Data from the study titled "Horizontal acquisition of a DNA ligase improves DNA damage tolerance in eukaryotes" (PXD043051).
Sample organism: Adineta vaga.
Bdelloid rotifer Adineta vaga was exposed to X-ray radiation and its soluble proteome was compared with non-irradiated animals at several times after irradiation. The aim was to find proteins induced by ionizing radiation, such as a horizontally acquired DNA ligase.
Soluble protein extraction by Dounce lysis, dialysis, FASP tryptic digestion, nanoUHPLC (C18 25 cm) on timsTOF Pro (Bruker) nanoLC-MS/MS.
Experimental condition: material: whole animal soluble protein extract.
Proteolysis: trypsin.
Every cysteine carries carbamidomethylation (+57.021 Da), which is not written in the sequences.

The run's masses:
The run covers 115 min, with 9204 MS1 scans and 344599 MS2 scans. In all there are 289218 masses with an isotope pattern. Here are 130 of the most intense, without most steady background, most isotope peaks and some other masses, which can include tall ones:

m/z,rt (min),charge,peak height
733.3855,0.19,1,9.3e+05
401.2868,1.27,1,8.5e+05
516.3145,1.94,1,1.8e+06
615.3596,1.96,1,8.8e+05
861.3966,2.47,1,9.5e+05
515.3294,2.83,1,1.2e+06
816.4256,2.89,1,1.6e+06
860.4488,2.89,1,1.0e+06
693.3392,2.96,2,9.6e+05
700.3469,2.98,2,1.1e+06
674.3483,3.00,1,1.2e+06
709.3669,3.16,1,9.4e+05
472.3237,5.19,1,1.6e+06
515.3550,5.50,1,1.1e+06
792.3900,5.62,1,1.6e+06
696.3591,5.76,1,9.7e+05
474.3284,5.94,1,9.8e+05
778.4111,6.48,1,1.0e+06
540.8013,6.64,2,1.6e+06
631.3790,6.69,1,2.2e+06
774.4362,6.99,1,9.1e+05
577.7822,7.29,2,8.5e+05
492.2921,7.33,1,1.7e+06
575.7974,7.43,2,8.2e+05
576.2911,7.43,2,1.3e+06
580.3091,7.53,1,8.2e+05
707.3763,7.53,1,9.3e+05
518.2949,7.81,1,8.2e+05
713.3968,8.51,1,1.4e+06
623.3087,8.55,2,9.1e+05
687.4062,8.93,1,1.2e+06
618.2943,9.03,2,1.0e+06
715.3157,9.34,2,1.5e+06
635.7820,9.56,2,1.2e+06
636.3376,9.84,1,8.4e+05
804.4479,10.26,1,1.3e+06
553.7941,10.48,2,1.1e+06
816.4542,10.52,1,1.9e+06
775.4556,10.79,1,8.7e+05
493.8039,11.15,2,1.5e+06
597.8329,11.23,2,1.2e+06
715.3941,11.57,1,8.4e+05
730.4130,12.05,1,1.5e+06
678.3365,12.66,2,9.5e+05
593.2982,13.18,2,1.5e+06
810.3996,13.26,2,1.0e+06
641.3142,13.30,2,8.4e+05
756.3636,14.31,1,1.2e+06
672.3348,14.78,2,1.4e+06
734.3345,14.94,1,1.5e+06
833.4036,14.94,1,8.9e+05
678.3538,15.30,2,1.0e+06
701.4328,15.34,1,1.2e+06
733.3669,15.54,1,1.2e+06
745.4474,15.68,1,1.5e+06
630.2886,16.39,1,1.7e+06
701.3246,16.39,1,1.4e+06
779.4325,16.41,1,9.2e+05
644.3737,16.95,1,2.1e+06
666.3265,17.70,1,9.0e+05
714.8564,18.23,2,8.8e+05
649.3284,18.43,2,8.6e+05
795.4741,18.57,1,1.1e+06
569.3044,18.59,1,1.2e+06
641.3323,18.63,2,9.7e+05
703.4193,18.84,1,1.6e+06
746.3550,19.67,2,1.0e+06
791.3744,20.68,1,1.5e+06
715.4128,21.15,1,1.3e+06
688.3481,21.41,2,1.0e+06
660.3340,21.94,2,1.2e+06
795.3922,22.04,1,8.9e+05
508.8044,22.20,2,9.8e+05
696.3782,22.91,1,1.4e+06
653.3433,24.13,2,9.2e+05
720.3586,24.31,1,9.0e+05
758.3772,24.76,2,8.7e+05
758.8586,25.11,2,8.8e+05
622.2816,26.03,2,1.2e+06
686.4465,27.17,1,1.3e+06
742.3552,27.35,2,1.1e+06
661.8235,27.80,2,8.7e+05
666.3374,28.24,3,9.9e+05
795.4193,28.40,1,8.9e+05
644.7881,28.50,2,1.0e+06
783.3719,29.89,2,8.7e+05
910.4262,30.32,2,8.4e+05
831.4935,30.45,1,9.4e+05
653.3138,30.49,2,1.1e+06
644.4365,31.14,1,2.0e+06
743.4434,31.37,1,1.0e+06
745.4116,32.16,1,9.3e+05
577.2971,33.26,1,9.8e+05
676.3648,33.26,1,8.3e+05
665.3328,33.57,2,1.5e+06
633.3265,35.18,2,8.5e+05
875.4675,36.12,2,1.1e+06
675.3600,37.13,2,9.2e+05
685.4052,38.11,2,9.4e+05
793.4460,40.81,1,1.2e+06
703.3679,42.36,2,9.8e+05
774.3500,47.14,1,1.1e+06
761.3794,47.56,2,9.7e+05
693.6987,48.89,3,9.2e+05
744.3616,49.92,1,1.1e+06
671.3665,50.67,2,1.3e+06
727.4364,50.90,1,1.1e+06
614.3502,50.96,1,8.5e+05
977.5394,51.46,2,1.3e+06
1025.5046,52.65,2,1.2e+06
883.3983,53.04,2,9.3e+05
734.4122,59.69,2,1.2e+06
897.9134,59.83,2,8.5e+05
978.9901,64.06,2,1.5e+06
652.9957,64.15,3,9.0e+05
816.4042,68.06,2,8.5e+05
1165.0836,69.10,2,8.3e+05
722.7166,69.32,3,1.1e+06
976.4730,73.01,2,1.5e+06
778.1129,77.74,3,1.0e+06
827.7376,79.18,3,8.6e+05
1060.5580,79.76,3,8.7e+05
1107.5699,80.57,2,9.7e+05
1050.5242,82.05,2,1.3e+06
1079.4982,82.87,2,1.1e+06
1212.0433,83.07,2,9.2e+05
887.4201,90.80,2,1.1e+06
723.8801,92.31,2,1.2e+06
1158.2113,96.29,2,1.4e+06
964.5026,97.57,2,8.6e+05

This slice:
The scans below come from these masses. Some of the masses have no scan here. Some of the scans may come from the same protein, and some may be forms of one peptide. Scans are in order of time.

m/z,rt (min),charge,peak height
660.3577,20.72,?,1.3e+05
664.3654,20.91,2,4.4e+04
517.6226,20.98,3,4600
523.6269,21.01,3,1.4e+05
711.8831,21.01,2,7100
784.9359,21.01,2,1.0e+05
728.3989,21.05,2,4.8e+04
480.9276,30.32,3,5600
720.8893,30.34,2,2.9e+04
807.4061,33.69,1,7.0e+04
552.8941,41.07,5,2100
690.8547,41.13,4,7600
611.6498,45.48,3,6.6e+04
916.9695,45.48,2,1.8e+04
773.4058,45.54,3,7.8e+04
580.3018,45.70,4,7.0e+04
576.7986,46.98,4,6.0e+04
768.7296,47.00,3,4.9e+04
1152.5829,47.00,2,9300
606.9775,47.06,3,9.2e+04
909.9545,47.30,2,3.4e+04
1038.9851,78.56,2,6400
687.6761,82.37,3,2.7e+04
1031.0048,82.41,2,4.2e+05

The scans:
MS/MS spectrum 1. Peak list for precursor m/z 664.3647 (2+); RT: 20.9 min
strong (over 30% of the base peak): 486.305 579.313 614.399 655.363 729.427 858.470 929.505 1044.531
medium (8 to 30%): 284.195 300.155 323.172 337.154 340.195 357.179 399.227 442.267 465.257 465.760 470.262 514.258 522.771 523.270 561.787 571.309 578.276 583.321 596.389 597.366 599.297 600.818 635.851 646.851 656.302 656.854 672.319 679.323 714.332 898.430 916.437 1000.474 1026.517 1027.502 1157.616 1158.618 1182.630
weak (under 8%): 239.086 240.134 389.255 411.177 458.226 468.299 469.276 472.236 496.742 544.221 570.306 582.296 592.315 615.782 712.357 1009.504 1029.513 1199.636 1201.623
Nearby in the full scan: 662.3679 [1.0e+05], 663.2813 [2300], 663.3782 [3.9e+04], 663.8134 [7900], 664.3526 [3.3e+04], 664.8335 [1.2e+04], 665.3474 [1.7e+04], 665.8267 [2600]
Peptide candidates:
1. GLLDAEDKPNKK: 99%
Protein: fructose-bisphosphate aldolase (XAT740_LOCUS37046, A0A815PTE9, Adineta ricciae)
Marked peaks:
284.195 b(3)+
300.155 int(LDA)
389.255 y(3)+
399.227 b(4)+
442.267 a(5)+
465.257 y(8)++
469.276 y(4)-NH3+
470.262 b(5)+
486.305 y(4)+
514.258 y(9)-NH3++
522.771 y(9)++
523.270 y(9)++ 13C
570.306 y(10)-H2O++
579.313 y(10)++
614.399 y(5)+
635.851 y(11)++
655.363 precursor-H2O++
714.332 b(7)+
729.427 y(6)+
858.470 y(7)+
929.505 y(8)+
1026.517 y(9)-H2O+
1027.502 y(9)-NH3+
1044.531 y(9)+
1157.616 y(10)+
1158.618 y(10)+ 13C

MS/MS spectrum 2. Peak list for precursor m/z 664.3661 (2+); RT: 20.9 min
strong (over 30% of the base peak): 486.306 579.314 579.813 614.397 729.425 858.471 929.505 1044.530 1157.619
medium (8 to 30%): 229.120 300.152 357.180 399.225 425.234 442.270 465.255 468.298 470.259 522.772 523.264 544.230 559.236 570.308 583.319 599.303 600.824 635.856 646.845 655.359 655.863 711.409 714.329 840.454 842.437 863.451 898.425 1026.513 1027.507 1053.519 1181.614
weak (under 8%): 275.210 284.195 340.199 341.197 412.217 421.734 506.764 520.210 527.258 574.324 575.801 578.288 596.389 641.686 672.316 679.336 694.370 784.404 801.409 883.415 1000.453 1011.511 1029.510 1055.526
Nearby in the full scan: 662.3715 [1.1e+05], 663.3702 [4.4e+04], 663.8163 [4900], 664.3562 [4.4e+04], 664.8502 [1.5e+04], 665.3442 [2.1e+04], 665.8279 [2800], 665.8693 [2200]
Same precursor as scan 1 and at about the same time. Shared peaks include that scan's y(7)+, y(8)+, y(8)++, y(9)+, y(9)++, y(10)+, y(10)++ and y(11)++.
Peptide candidates:
1. GLLDAEDKPNKK: 99%
Protein: fructose-bisphosphate aldolase (XAT740_LOCUS37046, A0A815PTE9, Adineta ricciae)
Marked peaks:
229.120 int(LD)
275.210 y(2)+
284.195 b(3)+
340.199 int(KPN)
399.225 b(4)+
465.255 y(8)++
470.259 b(5)+
486.306 y(4)+
522.772 y(9)++
527.258 b(10)++
570.308 y(10)-H2O++
579.314 y(10)++
579.813 y(10)++ 13C
599.303 b(6)+
614.397 y(5)+
635.856 y(11)++
655.359 precursor-H2O++
655.863 precursor-NH3++
711.409 y(6)-H2O+
714.329 b(7)+
729.425 y(6)+
840.454 y(7)-H2O+
842.437 b(8)+
858.471 y(7)+
929.505 y(8)+
1026.513 y(9)-H2O+
1027.507 y(9)-NH3+
1044.530 y(9)+
1053.519 b(10)+
1157.619 y(10)+
1181.614 b(11)+

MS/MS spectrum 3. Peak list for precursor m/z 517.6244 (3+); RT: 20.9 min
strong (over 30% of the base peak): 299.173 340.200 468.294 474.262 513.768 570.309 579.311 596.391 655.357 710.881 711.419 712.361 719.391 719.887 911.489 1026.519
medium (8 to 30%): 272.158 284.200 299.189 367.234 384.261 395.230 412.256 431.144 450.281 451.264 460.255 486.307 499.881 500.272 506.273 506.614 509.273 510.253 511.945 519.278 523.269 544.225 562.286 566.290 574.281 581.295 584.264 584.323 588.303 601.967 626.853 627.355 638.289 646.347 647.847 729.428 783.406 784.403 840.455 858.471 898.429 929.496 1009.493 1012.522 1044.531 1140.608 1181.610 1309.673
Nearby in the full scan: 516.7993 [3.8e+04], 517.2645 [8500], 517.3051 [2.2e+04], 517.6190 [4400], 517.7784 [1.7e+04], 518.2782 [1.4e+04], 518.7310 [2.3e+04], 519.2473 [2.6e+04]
Peptide candidates: no confident match

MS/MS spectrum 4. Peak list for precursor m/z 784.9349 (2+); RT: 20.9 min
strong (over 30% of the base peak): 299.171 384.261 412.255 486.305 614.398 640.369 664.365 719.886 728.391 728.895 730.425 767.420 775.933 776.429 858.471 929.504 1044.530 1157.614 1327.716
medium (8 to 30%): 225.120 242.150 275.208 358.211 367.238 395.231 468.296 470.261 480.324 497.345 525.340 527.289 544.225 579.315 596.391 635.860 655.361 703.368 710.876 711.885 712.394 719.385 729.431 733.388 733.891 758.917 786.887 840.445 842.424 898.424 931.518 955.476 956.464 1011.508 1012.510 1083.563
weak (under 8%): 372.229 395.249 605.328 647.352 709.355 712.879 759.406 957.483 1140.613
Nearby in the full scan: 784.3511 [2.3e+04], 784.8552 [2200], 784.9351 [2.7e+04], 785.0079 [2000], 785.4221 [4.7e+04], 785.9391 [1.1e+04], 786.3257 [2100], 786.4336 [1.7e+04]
Compared with scan 2, this peptide measures about 241.14 Da heavier. Recurring here: that scan's y(5)+, y(6)+, y(7)+, y(8)+, y(9)+, y(10)+, y(10)++ and y(11)++. Shifted by that mass: that scan's b(3)+ to 525.340 (b(5)+ here), b(4)+ to 640.369 (b(6)+ here), b(6)+ to 840.445 (b(8)+ here), b(7)+ to 955.476 (b(9)+ here), b(8)+ to 1083.563 (b(10)+ here).
Peptide candidates:
1. LQGLLDAEDKPNKK: 99%
Protein: fructose-bisphosphate aldolase (XAT740_LOCUS37046, A0A815PTE9, Adineta ricciae)
Marked peaks:
225.120 b(2)-NH3+
242.150 b(2)+
275.208 y(2)+
299.171 b(3)+
372.229 y(3)-NH3+
384.261 a(4)+
395.231 b(4)-NH3+
412.255 b(4)+
468.296 y(4)-H2O+
486.305 y(4)+
497.345 a(5)+
525.340 b(5)+
579.315 y(10)++
614.398 y(5)+
635.860 y(11)++
640.369 b(6)+
655.361 y(12)-H2O++
664.365 y(12)++
703.368 b(13)-NH3++
711.885 b(13)++
712.394 y(6)-NH3+
719.385 y(13)-H2O++
719.886 y(13)-NH3++
728.391 y(13)++
728.895 y(13)++ 13C
729.431 y(6)+
775.933 precursor-H2O++
776.429 precursor-NH3++
840.445 b(8)+
858.471 y(7)+
929.504 y(8)+
955.476 b(9)+
1044.530 y(9)+
1083.563 b(10)+
1157.614 y(10)+
1327.716 y(12)+

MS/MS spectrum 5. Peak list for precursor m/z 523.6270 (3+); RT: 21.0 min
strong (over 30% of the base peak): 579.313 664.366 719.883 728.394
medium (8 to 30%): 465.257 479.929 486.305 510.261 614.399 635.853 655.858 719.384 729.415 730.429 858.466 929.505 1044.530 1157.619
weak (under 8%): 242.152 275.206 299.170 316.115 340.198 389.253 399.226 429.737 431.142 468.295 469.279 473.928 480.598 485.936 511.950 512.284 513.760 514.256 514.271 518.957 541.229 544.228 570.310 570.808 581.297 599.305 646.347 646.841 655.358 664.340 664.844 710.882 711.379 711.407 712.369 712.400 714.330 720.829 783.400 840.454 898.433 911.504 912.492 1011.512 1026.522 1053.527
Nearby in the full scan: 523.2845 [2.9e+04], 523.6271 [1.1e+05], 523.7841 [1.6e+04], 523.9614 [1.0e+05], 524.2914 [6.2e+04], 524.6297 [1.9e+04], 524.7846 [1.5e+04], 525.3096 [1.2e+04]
The same neutral mass as scan 4, at another charge and at about the same time. Recurring here: that scan's y(7)+, y(8)+, y(9)+, y(10)+, y(10)++, y(11)++, y(12)++ and y(13)++.
Peptide candidates:
1. LQGLLDAEDKPNKK: 99%
Protein: fructose-bisphosphate aldolase (XAT740_LOCUS37046, A0A815PTE9, Adineta ricciae)
Marked peaks:
242.152 b(2)+
275.206 y(2)+
299.170 b(3)+
316.115 int(DAE)
340.198 int(KPN)
389.253 y(3)+
399.226 int(GLLD)
429.737 y(7)++
431.142 int(DAED)
465.257 y(8)++
468.295 y(4)-H2O+
469.279 y(4)-NH3+
485.936 y(13)+++
486.305 y(4)+
513.760 y(9)-H2O++
514.256 y(9)-NH3++
570.310 y(10)-H2O++
570.808 y(10)-NH3++
579.313 y(10)++
614.399 y(5)+
635.853 y(11)++
655.358 y(12)-H2O++
655.858 y(12)-NH3++
664.366 y(12)++
711.407 b(7)+
712.400 y(6)-NH3+
719.384 y(13)-H2O++
719.883 y(13)-NH3++
728.394 y(13)++
729.415 y(6)+
840.454 b(8)+
858.466 y(7)+
911.504 y(8)-H2O+
912.492 y(8)-NH3+
929.505 y(8)+
1026.522 y(9)-H2O+
1044.530 y(9)+
1157.619 y(10)+

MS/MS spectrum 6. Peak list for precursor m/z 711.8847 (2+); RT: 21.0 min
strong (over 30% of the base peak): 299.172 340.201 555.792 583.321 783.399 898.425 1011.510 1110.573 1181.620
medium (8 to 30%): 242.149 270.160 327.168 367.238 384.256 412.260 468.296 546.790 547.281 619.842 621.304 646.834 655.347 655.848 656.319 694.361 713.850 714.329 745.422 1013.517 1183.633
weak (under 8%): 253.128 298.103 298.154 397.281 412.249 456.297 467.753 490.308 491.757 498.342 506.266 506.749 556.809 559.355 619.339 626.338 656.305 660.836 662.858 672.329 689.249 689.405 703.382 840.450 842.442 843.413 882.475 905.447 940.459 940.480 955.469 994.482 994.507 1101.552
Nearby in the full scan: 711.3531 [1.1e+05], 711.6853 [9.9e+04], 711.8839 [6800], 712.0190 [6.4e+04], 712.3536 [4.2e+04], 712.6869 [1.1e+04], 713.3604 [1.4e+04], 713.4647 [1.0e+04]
Peptide candidates: unknown

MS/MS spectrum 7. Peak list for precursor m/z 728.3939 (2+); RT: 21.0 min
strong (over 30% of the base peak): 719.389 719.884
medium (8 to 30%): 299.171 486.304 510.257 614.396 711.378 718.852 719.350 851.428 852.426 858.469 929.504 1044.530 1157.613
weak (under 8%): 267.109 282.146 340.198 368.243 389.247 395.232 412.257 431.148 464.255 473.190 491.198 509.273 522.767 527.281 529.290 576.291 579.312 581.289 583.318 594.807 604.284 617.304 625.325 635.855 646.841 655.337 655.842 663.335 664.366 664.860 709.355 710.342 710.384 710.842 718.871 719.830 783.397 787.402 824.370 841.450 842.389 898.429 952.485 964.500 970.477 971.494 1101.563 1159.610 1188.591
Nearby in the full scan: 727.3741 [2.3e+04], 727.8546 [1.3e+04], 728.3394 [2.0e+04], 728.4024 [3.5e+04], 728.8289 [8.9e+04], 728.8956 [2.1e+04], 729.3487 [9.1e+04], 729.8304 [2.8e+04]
Against scan 4, this peptide measures about 113.08 Da lighter. Recurring here: scan 4's y(5)+, y(7)+, y(8)+, y(9)+, y(10)+, y(10)++, y(11)++ and y(12)++. Moved by the same mass: scan 4's b(4)+ to 299.171 (b(3)+ here), b(5)+ to 412.257 (b(4)+ here), b(6)+ to 527.281 (b(5)+ here), b(9)+ to 842.389 (b(8)+ here), b(10)+ to 970.477 (b(9)+ here).
Peptide candidates:
1. QGLLDAEDKPNKK: 99%
Protein: fructose-bisphosphate aldolase (XAT740_LOCUS37046, A0A815PTE9, Adineta ricciae)
Marked peaks:
282.146 b(3)-NH3+
299.171 b(3)+
340.198 int(KPN)
389.247 y(3)+
395.232 b(4)-NH3+
412.257 b(4)+
486.304 y(4)+
509.273 b(5)-H2O+
510.257 b(5)-NH3+
522.767 y(9)++
527.281 b(5)+
579.312 y(10)++
581.289 b(6)-NH3+
614.396 y(5)+
635.855 y(11)++
655.337 b(12)++
655.842 y(12)-NH3++
664.366 y(12)++
709.355 b(7)-H2O+
710.342 b(7)-NH3+
719.389 precursor-H2O++
719.884 precursor-NH3++
824.370 b(8)-H2O+
841.450 y(7)-NH3+
842.389 b(8)+
858.469 y(7)+
929.504 y(8)+
952.485 b(9)-H2O+
970.477 b(9)+
1044.530 y(9)+
1157.613 y(10)+

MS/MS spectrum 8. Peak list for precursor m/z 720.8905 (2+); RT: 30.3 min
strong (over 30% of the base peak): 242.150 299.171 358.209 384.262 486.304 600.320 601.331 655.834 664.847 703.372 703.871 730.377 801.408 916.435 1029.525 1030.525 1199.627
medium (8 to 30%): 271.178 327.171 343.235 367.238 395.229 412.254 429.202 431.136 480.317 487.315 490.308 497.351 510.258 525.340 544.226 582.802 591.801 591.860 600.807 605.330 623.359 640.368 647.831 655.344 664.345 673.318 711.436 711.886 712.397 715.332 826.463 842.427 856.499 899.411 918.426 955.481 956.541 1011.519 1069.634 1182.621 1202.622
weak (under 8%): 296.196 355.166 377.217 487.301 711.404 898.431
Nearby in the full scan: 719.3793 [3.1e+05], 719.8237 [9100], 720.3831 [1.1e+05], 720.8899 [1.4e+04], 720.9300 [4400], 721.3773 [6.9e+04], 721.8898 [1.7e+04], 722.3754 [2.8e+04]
Relative to scan 4, the neutral mass is about 128.09 Da lighter. Recurring here: scan 4's b(2)+, b(3)+, b(4)+, b(5)+, b(6)+ and b(9)+. Shifted by that mass, divided by the ion's charge: scan 4's b(13)++ to 647.831 (b(12)++ here), y(4)+ to 358.209 (y(3)+ here), y(5)+ to 486.304 (y(4)+ here), y(6)+ to 601.331 (y(5)+ here), y(7)+ to 730.377 (y(6)+ here).
Peptide candidates:
1. LQGLLDAEDKPNK: 99%
Protein: fructose-bisphosphate aldolase (XAT740_LOCUS37046, A0A815PTE9, Adineta ricciae)
Marked peaks:
242.150 b(2)+
271.178 a(3)+
299.171 b(3)+
358.209 y(3)+
384.262 a(4)+
395.229 b(4)-NH3+
412.254 b(4)+
486.304 y(4)+
525.340 b(5)+
591.801 y(11)-NH3++
600.320 y(11)++
601.331 y(5)+
640.368 b(6)+
647.831 b(12)++
655.344 y(12)-H2O++
655.834 y(12)-NH3++
664.345 y(12)++
664.847 y(12)++ 13C
711.404 b(7)+
711.886 precursor-H2O++
730.377 y(6)+
801.408 y(7)+
898.431 y(8)-H2O+
899.411 y(8)-NH3+
916.435 y(8)+
955.481 b(9)+
1011.519 y(9)-H2O+
1029.525 y(9)+
1030.525 y(9)+ 13C
1199.627 y(11)+

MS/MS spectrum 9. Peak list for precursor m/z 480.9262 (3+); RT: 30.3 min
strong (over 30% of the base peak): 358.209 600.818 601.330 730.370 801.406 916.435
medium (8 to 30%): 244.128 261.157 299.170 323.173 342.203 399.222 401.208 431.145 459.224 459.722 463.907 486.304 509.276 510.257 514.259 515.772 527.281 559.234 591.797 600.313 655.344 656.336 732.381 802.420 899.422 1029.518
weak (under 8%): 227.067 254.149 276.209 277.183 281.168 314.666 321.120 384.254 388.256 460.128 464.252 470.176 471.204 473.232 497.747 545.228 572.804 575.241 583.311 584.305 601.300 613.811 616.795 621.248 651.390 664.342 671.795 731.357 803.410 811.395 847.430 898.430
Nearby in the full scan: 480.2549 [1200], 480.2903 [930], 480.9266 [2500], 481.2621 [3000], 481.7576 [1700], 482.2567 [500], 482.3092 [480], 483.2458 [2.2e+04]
The same neutral mass as scan 8, in a different charge state and at about the same time. Recurring here: that scan's y(4)+, y(5)+, y(6)+, y(7)+, y(8)+, y(9)+, y(11)++ and y(12)++.
Peptide candidates:
1. LQGLLDAEDKPNK: 99%
Protein: fructose-bisphosphate aldolase (XAT740_LOCUS37046, A0A815PTE9, Adineta ricciae)
Marked peaks:
244.128 y(2)-NH3+
261.157 y(2)+
299.170 b(3)+
342.203 int(LLD)
358.209 y(3)+
399.222 int(GLLD)
401.208 y(7)++
486.304 y(4)+
583.311 y(5)-H2O+
584.305 y(5)-NH3+
591.797 y(11)-NH3++
600.313 y(11)++
601.330 y(5)+
655.344 y(12)-H2O++
664.342 y(12)++
730.370 y(6)+
801.406 y(7)+
898.430 y(8)-H2O+
899.422 y(8)-NH3+
916.435 y(8)+
1029.518 y(9)+

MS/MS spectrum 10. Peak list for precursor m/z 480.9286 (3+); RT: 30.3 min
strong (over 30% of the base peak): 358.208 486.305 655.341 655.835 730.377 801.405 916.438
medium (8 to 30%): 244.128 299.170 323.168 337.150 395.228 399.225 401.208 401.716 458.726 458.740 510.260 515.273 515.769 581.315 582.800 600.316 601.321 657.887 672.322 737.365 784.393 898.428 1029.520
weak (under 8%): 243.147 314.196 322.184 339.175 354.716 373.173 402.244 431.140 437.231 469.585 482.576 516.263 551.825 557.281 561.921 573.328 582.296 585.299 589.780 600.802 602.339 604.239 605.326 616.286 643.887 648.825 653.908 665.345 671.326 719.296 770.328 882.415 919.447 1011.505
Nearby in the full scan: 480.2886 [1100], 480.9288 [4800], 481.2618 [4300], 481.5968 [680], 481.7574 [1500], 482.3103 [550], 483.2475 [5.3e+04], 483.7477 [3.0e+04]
The same neutral mass as scan 8, in a different charge state and at about the same time. The peaks in common include that scan's y(3)+, y(4)+, y(5)+, y(6)+, y(7)+, y(8)+, y(9)+ and y(11)++.
Peptide candidates:
1. LQGLLDAEDKPNK: 99%
Protein: fructose-bisphosphate aldolase (XAT740_LOCUS37046, A0A815PTE9, Adineta ricciae)
Marked peaks:
243.147 y(2)-H2O+
244.128 y(2)-NH3+
299.170 b(3)+
358.208 y(3)+
373.173 int(EDK)
395.228 b(4)-NH3+
399.225 int(GLLD)
401.208 y(7)++
431.140 int(DAED)
458.726 y(8)++
486.305 y(4)+
515.273 y(9)++
582.296 b(11)-NH3++
582.800 b(11)-NH3++ 13C
600.316 y(11)++
601.321 y(5)+
655.341 y(12)-H2O++
655.835 y(12)-NH3++
730.377 y(6)+
784.393 y(7)-NH3+
801.405 y(7)+
898.428 y(8)-H2O+
916.438 y(8)+
1011.505 y(9)-H2O+
1029.520 y(9)+

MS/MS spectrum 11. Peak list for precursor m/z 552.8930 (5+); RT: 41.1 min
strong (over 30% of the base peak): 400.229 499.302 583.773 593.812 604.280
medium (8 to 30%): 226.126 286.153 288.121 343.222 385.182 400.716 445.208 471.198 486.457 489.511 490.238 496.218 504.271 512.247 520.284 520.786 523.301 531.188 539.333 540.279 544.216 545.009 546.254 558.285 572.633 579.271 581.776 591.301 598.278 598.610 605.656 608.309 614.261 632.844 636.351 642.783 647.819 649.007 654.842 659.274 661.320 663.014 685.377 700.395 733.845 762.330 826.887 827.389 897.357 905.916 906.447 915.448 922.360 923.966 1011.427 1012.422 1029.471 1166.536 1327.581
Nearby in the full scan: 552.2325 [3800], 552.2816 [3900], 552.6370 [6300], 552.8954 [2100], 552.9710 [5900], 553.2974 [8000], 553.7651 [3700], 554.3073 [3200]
Peptide candidates: not identified

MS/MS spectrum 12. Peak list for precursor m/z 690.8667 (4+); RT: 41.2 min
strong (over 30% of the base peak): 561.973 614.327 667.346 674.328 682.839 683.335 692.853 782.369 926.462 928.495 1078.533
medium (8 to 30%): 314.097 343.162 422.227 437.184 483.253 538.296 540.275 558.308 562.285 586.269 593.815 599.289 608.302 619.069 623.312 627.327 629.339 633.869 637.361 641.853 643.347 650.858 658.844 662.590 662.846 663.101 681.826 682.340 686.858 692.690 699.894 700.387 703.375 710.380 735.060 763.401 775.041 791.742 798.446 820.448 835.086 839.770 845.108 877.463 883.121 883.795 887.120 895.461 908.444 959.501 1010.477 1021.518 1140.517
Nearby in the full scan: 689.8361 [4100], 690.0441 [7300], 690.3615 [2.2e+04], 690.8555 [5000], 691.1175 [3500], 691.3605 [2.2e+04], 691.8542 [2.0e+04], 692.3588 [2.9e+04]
Peptide candidates:
1. LNSKDD[Methyl]RPVFLVFHGGSGSTKDEIK: 15%
2. LNSKD[Methyl]DRPVFLVFHGGSGSTKDEIK: 15%
3. LNSKDDR[Methyl]PVFLVFHGGSGSTKDEIK: 10%
Protein: fructose-bisphosphate aldolase (XAT740_LOCUS37046, A0A815PTE9, Adineta ricciae), if the peptide is right
Marked peaks (top candidate):
422.227 b(7)++
540.275 b(5)-H2O+
593.815 b(10)++
599.289 y(12)-H2O++
608.302 y(12)++
641.853 b(11)-NH3++
662.590 y(24)++++
662.846 y(24)++++ 13C
663.101 y(24)++++ 13C2
681.826 y(13)++
699.894 b(12)++
735.060 y(20)+++
820.448 y(7)+
845.108 y(23)+++
877.463 y(8)+
883.121 y(24)+++
959.501 y(18)++
1021.518 y(10)+
1078.533 y(11)+

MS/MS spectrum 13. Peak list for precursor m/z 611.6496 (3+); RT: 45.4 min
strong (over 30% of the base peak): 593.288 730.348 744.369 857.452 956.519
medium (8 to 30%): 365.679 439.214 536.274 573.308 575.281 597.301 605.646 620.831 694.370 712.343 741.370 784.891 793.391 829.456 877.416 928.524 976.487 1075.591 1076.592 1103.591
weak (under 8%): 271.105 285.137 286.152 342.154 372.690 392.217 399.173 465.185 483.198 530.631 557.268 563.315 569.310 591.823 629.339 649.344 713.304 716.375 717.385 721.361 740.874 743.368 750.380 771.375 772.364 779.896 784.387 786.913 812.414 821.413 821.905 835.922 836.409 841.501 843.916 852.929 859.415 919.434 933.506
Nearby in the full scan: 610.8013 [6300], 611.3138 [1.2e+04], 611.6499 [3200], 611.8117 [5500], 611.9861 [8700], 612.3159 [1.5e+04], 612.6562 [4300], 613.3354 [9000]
Peptide candidates: unknown

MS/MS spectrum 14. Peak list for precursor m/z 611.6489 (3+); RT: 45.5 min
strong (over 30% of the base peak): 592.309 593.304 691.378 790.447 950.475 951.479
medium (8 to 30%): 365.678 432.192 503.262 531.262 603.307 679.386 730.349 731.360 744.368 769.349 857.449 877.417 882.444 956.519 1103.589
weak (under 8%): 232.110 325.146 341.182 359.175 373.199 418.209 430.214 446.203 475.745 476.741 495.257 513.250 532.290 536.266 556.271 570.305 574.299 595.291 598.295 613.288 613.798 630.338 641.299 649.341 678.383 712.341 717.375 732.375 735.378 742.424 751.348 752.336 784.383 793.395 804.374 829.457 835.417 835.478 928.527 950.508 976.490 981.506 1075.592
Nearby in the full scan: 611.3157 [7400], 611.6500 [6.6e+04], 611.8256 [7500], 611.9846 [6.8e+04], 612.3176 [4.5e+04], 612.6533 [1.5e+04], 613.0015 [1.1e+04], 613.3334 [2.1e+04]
Peptide candidates: no peptide assigned

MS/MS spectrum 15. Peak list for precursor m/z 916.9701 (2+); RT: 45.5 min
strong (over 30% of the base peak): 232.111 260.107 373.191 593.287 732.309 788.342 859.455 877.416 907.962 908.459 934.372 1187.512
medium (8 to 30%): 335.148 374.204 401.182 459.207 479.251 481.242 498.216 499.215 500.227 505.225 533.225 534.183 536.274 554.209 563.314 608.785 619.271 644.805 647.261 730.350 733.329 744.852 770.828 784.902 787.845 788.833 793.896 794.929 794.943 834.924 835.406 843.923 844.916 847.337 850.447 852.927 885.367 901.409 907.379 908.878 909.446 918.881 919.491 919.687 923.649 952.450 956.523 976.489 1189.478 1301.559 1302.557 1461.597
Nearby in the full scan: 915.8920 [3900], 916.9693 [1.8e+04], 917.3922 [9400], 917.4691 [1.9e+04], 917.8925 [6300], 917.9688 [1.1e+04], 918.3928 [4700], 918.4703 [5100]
Peptide candidates: no peptide assigned

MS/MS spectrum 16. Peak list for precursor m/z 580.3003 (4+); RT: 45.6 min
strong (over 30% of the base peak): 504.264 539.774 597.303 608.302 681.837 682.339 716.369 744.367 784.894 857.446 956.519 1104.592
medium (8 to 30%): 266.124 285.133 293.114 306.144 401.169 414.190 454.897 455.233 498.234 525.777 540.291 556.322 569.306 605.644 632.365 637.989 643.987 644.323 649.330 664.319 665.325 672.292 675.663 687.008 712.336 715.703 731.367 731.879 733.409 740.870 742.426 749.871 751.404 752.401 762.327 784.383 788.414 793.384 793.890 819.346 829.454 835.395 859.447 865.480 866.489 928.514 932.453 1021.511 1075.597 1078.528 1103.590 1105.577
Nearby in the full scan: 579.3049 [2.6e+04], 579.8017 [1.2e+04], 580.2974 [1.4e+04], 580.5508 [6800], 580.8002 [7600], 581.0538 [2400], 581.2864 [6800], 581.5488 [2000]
Peptide candidates: unidentified

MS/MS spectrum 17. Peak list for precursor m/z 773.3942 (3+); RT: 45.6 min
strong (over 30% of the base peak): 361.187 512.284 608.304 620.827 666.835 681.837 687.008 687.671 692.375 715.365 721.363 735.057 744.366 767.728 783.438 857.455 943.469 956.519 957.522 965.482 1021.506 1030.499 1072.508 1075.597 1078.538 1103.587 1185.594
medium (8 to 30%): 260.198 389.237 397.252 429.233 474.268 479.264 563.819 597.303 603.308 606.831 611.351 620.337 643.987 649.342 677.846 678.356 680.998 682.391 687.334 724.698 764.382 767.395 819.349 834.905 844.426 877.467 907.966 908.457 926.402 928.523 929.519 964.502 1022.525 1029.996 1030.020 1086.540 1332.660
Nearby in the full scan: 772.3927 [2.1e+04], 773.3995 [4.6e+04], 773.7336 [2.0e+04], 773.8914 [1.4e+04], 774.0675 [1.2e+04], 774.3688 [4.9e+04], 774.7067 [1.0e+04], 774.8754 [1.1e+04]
Peptide candidates: no confident match

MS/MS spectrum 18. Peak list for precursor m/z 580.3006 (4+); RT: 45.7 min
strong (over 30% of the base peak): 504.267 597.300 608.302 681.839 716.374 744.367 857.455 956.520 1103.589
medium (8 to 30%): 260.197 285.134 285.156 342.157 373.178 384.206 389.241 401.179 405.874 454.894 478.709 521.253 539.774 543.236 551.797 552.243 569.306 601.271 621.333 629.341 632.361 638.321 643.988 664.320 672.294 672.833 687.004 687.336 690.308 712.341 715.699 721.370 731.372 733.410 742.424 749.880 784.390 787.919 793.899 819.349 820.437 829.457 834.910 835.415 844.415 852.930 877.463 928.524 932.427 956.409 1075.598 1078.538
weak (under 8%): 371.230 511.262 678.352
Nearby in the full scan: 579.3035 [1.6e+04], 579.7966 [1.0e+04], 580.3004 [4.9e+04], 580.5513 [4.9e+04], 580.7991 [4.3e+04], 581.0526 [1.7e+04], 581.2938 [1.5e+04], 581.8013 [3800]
Peptide candidates: unidentified

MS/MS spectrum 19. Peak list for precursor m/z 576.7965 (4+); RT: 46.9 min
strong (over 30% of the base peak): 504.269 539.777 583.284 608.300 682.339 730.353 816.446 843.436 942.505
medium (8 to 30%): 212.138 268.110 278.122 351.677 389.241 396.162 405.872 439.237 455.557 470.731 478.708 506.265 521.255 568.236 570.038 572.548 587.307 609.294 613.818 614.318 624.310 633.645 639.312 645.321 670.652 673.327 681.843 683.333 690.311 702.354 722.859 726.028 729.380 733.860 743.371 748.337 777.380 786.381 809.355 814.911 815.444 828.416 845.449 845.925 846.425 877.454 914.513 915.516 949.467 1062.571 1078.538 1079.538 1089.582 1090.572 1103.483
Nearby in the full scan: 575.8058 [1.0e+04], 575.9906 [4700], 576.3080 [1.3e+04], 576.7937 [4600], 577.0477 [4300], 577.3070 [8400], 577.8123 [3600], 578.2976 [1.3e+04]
Peptide candidates:
1. DDRPVFLVFHGGSGSTKDEIK: 99%
Protein: fructose-bisphosphate aldolase (XAT740_LOCUS37046, A0A815PTE9, Adineta ricciae)
Marked peaks:
389.241 y(3)+
405.872 y(12)+++
439.237 y(8)++
504.269 y(4)+
539.777 y(11)++
572.548 precursor-NH3++++
583.284 b(5)+
608.300 y(12)++
613.818 b(10)++
614.318 b(10)++ 13C
639.312 b(18)+++
673.327 y(13)-NH3++
681.843 y(13)++
682.339 b(19)+++
702.354 a(6)+
722.859 y(14)-NH3++
730.353 b(6)+
733.860 b(14)-H2O++
777.380 b(15)-H2O++
786.381 b(15)++
815.444 a(7)+
843.436 b(7)+
877.454 y(8)+
914.513 a(8)+
942.505 b(8)+
949.467 b(18)-H2O++
1078.538 y(11)+
1079.538 b(20)++
1089.582 b(9)+

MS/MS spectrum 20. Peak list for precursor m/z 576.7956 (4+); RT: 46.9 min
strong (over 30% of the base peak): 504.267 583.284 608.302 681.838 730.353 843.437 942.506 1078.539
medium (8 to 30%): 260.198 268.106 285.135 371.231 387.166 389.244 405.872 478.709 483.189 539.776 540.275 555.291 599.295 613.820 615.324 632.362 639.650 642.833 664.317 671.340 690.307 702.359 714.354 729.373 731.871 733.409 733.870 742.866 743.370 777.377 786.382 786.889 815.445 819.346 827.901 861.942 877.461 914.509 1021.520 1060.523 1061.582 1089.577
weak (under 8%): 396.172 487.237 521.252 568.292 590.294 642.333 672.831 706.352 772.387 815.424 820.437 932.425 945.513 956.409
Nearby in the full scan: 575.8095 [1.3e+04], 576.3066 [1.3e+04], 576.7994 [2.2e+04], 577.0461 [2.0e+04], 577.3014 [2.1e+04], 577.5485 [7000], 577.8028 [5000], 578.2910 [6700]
The same precursor as scan 19 and at about the same time. Shared peaks include scan 19's y(3)+, y(4)+, y(8)+, y(11)+, y(11)++, y(12)++, y(12)+++ and y(13)++.
Peptide candidates:
1. DDRPVFLVFHGGSGSTKDEIK: 99%
Protein: fructose-bisphosphate aldolase (XAT740_LOCUS37046, A0A815PTE9, Adineta ricciae)
Marked peaks:
260.198 y(2)+
285.135 int(FH)
371.231 y(3)-H2O+
387.166 b(3)+
389.244 y(3)+
405.872 y(12)+++
487.237 y(4)-NH3+
504.267 y(4)+
539.776 y(11)++
540.275 y(11)++ 13C
555.291 a(5)+
583.284 b(5)+
599.295 y(12)-H2O++
608.302 y(12)++
613.820 b(10)++
632.362 y(5)+
642.333 b(11)++
642.833 b(11)++ 13C
672.831 y(13)-H2O++
681.838 y(13)++
702.359 a(6)+
714.354 b(13)++
730.353 b(6)+
733.409 y(6)+
733.870 b(14)-H2O++
742.866 b(14)++
743.370 b(14)++ 13C
777.377 b(15)-H2O++
786.382 b(15)++
786.889 b(15)++ 13C
815.445 a(7)+
820.437 y(7)+
827.901 b(16)-H2O++
843.437 b(7)+
877.461 y(8)+
914.509 a(8)+
942.506 b(8)+
1021.520 y(10)+
1060.523 y(11)-H2O+
1061.582 a(9)+
1078.539 y(11)+
1089.577 b(9)+

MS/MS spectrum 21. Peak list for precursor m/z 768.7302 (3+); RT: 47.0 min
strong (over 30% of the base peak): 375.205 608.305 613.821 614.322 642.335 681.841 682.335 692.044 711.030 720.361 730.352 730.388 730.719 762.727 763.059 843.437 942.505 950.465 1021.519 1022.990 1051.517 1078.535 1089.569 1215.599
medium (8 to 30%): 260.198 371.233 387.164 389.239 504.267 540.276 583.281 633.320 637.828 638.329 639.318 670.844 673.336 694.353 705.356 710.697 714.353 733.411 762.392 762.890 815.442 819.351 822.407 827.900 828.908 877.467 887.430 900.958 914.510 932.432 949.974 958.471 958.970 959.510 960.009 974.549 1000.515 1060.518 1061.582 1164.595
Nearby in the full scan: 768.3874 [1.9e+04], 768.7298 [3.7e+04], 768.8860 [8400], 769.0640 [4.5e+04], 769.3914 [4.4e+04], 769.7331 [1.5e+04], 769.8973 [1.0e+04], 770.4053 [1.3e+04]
Same neutral mass as scan 19, at another charge and at about the same time. Shared peaks include that scan's b(9)+, b(10)++, y(3)+, y(4)+, y(8)+, y(11)+, y(12)++ and y(13)++.
Peptide candidates:
1. DDRPVFLVFHGGSGSTKDEIK: 99%
Protein: fructose-bisphosphate aldolase (XAT740_LOCUS37046, A0A815PTE9, Adineta ricciae)
Marked peaks:
260.198 y(2)+
371.233 y(3)-H2O+
387.164 b(3)+
389.239 y(3)+
504.267 y(4)+
583.281 b(5)+
608.305 y(12)++
613.821 b(10)++
614.322 b(10)++ 13C
633.320 b(11)-H2O++
642.335 b(11)++
670.844 b(12)++
681.841 y(13)++
692.044 y(19)+++
705.356 b(13)-H2O++
714.353 b(13)++
730.352 b(6)+
730.388 y(20)+++
730.719 y(20)+++ 13C
733.411 y(6)+
762.727 precursor-H2O+++
763.059 precursor-NH3+++
815.442 a(7)+
827.900 b(16)-H2O++
843.437 b(7)+
877.467 y(8)+
900.958 b(17)++
914.510 a(8)+
942.505 b(8)+
958.471 b(18)++
958.970 b(18)++ 13C
959.510 y(18)++
960.009 y(18)++ 13C
1021.519 y(10)+
1022.990 b(19)++
1060.518 y(11)-H2O+
1061.582 a(9)+
1078.535 y(11)+
1089.569 b(9)+
1215.599 y(12)+

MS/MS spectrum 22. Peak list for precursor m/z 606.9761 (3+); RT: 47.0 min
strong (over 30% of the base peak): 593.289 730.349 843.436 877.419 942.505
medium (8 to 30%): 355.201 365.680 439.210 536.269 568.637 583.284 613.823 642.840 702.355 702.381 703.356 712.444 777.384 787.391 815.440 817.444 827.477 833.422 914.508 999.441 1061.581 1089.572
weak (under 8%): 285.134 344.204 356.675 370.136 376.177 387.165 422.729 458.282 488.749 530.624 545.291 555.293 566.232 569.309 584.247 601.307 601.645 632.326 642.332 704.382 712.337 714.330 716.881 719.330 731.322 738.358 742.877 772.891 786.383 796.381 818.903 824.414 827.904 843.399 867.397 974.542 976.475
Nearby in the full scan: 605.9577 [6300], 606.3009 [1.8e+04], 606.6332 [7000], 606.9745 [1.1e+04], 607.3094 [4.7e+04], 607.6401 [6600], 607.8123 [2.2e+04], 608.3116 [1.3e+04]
Against scan 20, the neutral mass is about 485.25 Da lighter. Recurring here: scan 20's b(6)+, b(7)+, b(8)+, b(9)+, b(10)++, b(11)++, b(14)++ and b(15)++. Moved by the same mass, divided by the ion's charge: that scan's y(10)+ to 536.269 (y(6)+ here), y(11)+ to 593.289 (y(7)+ here), y(13)++ to 439.210 (y(9)++ here).
Peptide candidates:
1. DDRPVFLVFHGGSGSTK: 99%
Protein: fructose-bisphosphate aldolase (XAT740_LOCUS37046, A0A815PTE9, Adineta ricciae)
Marked peaks:
285.134 int(FH)
356.675 b(6)-H2O++
365.680 b(6)++
370.136 b(3)-NH3+
387.165 b(3)+
439.210 y(9)++
488.749 y(10)++
536.269 y(6)+
545.291 b(9)++
555.293 a(5)+
568.637 y(16)+++
583.284 b(5)+
593.289 y(7)+
601.307 precursor-NH3+++
601.645 precursor-NH3+++ 13C
613.823 b(10)++
642.332 b(11)++
702.355 a(6)+
712.337 b(6)-H2O+
716.881 y(14)++
730.349 b(6)+
742.877 b(14)++
777.384 b(15)-H2O++
786.383 b(15)++
815.440 a(7)+
827.904 b(16)-H2O++
843.436 b(7)+
877.419 y(9)+
914.508 a(8)+
942.505 b(8)+
976.475 y(10)+
1061.581 a(9)+
1089.572 b(9)+

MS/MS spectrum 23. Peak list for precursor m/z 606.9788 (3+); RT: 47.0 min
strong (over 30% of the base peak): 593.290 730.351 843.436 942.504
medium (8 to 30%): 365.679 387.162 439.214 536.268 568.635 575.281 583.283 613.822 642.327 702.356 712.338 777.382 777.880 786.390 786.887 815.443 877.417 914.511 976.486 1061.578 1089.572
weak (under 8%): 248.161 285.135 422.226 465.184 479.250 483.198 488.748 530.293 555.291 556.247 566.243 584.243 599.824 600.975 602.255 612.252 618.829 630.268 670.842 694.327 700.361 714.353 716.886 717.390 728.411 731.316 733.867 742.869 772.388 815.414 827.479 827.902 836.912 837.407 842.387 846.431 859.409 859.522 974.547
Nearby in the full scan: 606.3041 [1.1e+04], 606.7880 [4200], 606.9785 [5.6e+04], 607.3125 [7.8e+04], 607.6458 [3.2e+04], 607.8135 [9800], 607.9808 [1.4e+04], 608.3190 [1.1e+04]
Same precursor as scan 22 and at about the same time. The peaks in common include scan 22's y(6)+, y(7)+, y(9)+, y(9)++, y(10)+, y(10)++, y(14)++ and y(16)+++.
Peptide candidates:
1. DDRPVFLVFHGGSGSTK: 99%
Protein: fructose-bisphosphate aldolase (XAT740_LOCUS37046, A0A815PTE9, Adineta ricciae)
Marked peaks:
248.161 y(2)+
285.135 int(FH)
365.679 b(6)++
387.162 b(3)+
422.226 b(7)++
439.214 y(9)++
479.250 y(5)+
488.748 y(10)++
530.293 y(15)+++
536.268 y(6)+
555.291 a(5)+
568.635 y(16)+++
575.281 y(7)-H2O+
583.283 b(5)+
593.290 y(7)+
600.975 precursor-H2O+++
613.822 b(10)++
618.829 y(12)++
642.327 b(11)++
670.842 b(12)++
702.356 a(6)+
712.338 b(6)-H2O+
714.353 b(13)++
716.886 y(14)++
717.390 y(14)++ 13C
730.351 b(6)+
733.867 b(14)-H2O++
742.869 b(14)++
777.382 b(15)-H2O++
777.880 b(15)-NH3++
786.390 b(15)++
786.887 b(15)++ 13C
815.443 a(7)+
827.902 b(16)-H2O++
836.912 b(16)++
837.407 b(16)++ 13C
843.436 b(7)+
859.409 y(9)-H2O+
877.417 y(9)+
914.511 a(8)+
942.504 b(8)+
976.486 y(10)+
1061.578 a(9)+
1089.572 b(9)+

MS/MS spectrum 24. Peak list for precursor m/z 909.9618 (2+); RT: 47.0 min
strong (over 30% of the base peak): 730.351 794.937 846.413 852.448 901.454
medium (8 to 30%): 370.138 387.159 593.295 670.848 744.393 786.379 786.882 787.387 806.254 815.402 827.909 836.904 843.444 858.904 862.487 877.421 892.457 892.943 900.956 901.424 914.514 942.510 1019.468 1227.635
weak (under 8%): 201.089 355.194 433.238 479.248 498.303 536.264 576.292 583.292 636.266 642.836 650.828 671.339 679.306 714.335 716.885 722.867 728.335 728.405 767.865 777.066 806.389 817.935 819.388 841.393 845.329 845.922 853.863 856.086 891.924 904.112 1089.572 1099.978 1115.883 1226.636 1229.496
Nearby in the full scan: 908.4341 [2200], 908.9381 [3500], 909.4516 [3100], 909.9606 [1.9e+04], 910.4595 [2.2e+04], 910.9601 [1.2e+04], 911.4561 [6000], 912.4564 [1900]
The same neutral mass as scan 22, in a different charge state and at about the same time. The peaks in common include scan 22's b(7)+, b(8)+, b(9)+, b(15)++, y(6)+, y(7)+, y(9)+ and y(14)++.
Peptide candidates:
1. DDRPVFLVFHGGSGSTK: 99%
Protein: fructose-bisphosphate aldolase (XAT740_LOCUS37046, A0A815PTE9, Adineta ricciae)
Marked peaks:
370.138 b(3)-NH3+
387.159 b(3)+
479.248 y(5)+
536.264 y(6)+
583.292 b(5)+
593.295 y(7)+
670.848 b(12)++
716.885 y(14)++
730.351 b(6)+
786.379 b(15)++
786.882 b(15)++ 13C
787.387 b(15)++ 13C2
794.937 y(15)++
827.909 b(16)-H2O++
836.904 b(16)++
843.444 b(7)+
852.448 y(16)++
877.421 y(9)+
900.956 precursor-H2O++
901.454 precursor-NH3++
914.514 a(8)+
942.510 b(8)+
1089.572 b(9)+
1226.636 b(10)+
1227.635 b(10)+ 13C

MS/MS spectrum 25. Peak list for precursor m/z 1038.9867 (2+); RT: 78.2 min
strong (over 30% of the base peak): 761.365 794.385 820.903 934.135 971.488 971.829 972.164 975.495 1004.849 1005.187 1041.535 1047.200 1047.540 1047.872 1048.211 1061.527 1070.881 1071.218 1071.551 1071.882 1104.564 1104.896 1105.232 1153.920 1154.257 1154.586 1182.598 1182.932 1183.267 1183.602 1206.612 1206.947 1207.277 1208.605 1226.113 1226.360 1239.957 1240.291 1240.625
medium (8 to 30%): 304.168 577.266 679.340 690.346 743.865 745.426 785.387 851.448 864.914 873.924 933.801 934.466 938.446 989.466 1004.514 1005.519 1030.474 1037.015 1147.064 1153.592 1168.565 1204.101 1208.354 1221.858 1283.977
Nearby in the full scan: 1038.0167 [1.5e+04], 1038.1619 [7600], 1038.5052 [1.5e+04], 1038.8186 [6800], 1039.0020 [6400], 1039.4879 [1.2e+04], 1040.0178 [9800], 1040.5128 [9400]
Peptide candidates:
1. M[Oxidation]NIDTDTQYAYWEGILK: 60%
2. LSARKETNGNHSNDTNYR: 10%
Protein: fructose-bisphosphate aldolase (XAT740_LOCUS37046, A0A815PTE9, Adineta ricciae), if the peptide is right
Marked peaks (top candidate):
743.865 y(12)++
745.426 y(6)+
785.387 y(13)-H2O++
794.385 y(13)++
1030.474 precursor-NH3++

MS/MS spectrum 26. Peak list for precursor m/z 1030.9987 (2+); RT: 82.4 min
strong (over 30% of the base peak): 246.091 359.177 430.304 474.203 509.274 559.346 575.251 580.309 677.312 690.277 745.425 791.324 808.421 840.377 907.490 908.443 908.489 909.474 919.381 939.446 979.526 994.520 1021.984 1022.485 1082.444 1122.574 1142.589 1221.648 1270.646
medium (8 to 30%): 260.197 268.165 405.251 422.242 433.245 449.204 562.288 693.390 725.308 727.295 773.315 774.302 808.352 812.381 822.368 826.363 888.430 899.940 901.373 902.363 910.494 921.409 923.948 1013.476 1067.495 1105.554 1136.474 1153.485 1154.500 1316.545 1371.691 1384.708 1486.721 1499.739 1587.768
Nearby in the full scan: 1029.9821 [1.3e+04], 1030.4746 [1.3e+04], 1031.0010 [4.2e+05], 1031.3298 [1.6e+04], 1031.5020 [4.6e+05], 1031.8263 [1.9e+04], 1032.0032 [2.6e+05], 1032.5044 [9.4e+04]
Peptide candidates:
1. MNIDTDTQYAYWEGILK: 90%
Protein: fructose-bisphosphate aldolase (XAT740_LOCUS37046, A0A815PTE9, Adineta ricciae)
Marked peaks:
246.091 b(2)+
260.197 y(2)+
359.177 b(3)+
430.304 y(4)+
474.203 b(4)+
559.346 y(5)+
575.251 b(5)+
690.277 b(6)+
745.425 y(6)+
773.315 b(7)-H2O+
774.302 b(7)-NH3+
791.324 b(7)+
901.373 b(8)-H2O+
902.363 b(8)-NH3+
908.443 y(15)++
908.489 y(7)+
919.381 b(8)+
979.526 y(8)+
1021.984 precursor-H2O++
1022.485 precursor-H2O++ 13C
1082.444 b(9)+
1142.589 y(9)+
1153.485 b(10)+
1270.646 y(10)+
1316.545 b(11)+
1371.691 y(11)+
1486.721 y(12)+
1587.768 y(13)+

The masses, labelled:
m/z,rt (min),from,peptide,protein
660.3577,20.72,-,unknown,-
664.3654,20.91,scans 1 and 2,GLLDAEDKPNKK,fructose-bisphosphate aldolase (A0A815PTE9)
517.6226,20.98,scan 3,unknown,-
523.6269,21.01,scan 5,LQGLLDAEDKPNKK,fructose-bisphosphate aldolase (A0A815PTE9)
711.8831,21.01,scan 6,unknown,-
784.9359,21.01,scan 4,LQGLLDAEDKPNKK,fructose-bisphosphate aldolase (A0A815PTE9)
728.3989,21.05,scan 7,QGLLDAEDKPNKK,fructose-bisphosphate aldolase (A0A815PTE9)
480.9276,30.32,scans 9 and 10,LQGLLDAEDKPNK,fructose-bisphosphate aldolase (A0A815PTE9)
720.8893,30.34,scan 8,LQGLLDAEDKPNK,fructose-bisphosphate aldolase (A0A815PTE9)
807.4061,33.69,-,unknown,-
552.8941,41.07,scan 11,unknown,-
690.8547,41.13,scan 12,LNSKDD[Methyl]RPVFLVFHGGSGSTKDEIK (only a guess),"fructose-bisphosphate aldolase (A0A815PTE9), if the peptide is right"
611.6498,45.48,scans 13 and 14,unknown,-
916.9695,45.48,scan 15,unknown,-
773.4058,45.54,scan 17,unknown,-
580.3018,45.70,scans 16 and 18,unknown,-
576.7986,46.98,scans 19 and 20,DDRPVFLVFHGGSGSTKDEIK,fructose-bisphosphate aldolase (A0A815PTE9)
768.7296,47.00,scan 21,DDRPVFLVFHGGSGSTKDEIK,fructose-bisphosphate aldolase (A0A815PTE9)
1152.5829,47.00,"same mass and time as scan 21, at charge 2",DDRPVFLVFHGGSGSTKDEIK,fructose-bisphosphate aldolase (A0A815PTE9)
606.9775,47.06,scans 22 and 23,DDRPVFLVFHGGSGSTK,fructose-bisphosphate aldolase (A0A815PTE9)
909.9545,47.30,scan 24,DDRPVFLVFHGGSGSTK,fructose-bisphosphate aldolase (A0A815PTE9)
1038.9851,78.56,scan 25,M[Oxidation]NIDTDTQYAYWEGILK (uncertain),"fructose-bisphosphate aldolase (A0A815PTE9), if the peptide is right"
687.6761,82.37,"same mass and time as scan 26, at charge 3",MNIDTDTQYAYWEGILK,fructose-bisphosphate aldolase (A0A815PTE9)
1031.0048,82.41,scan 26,MNIDTDTQYAYWEGILK,fructose-bisphosphate aldolase (A0A815PTE9)

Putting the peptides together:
- Scans 1, 2, 4, 5, 7, 8, 9, 10, 19, 20, 21, 22, 23, 24 and 26: 7 peptides of fructose-bisphosphate aldolase (XAT740_LOCUS37046, A0A815PTE9, Adineta ricciae). These scans cover residues 255-275, 285-301 and 310-323 of its 355 residues. Scans 12 and 25 may belong here too.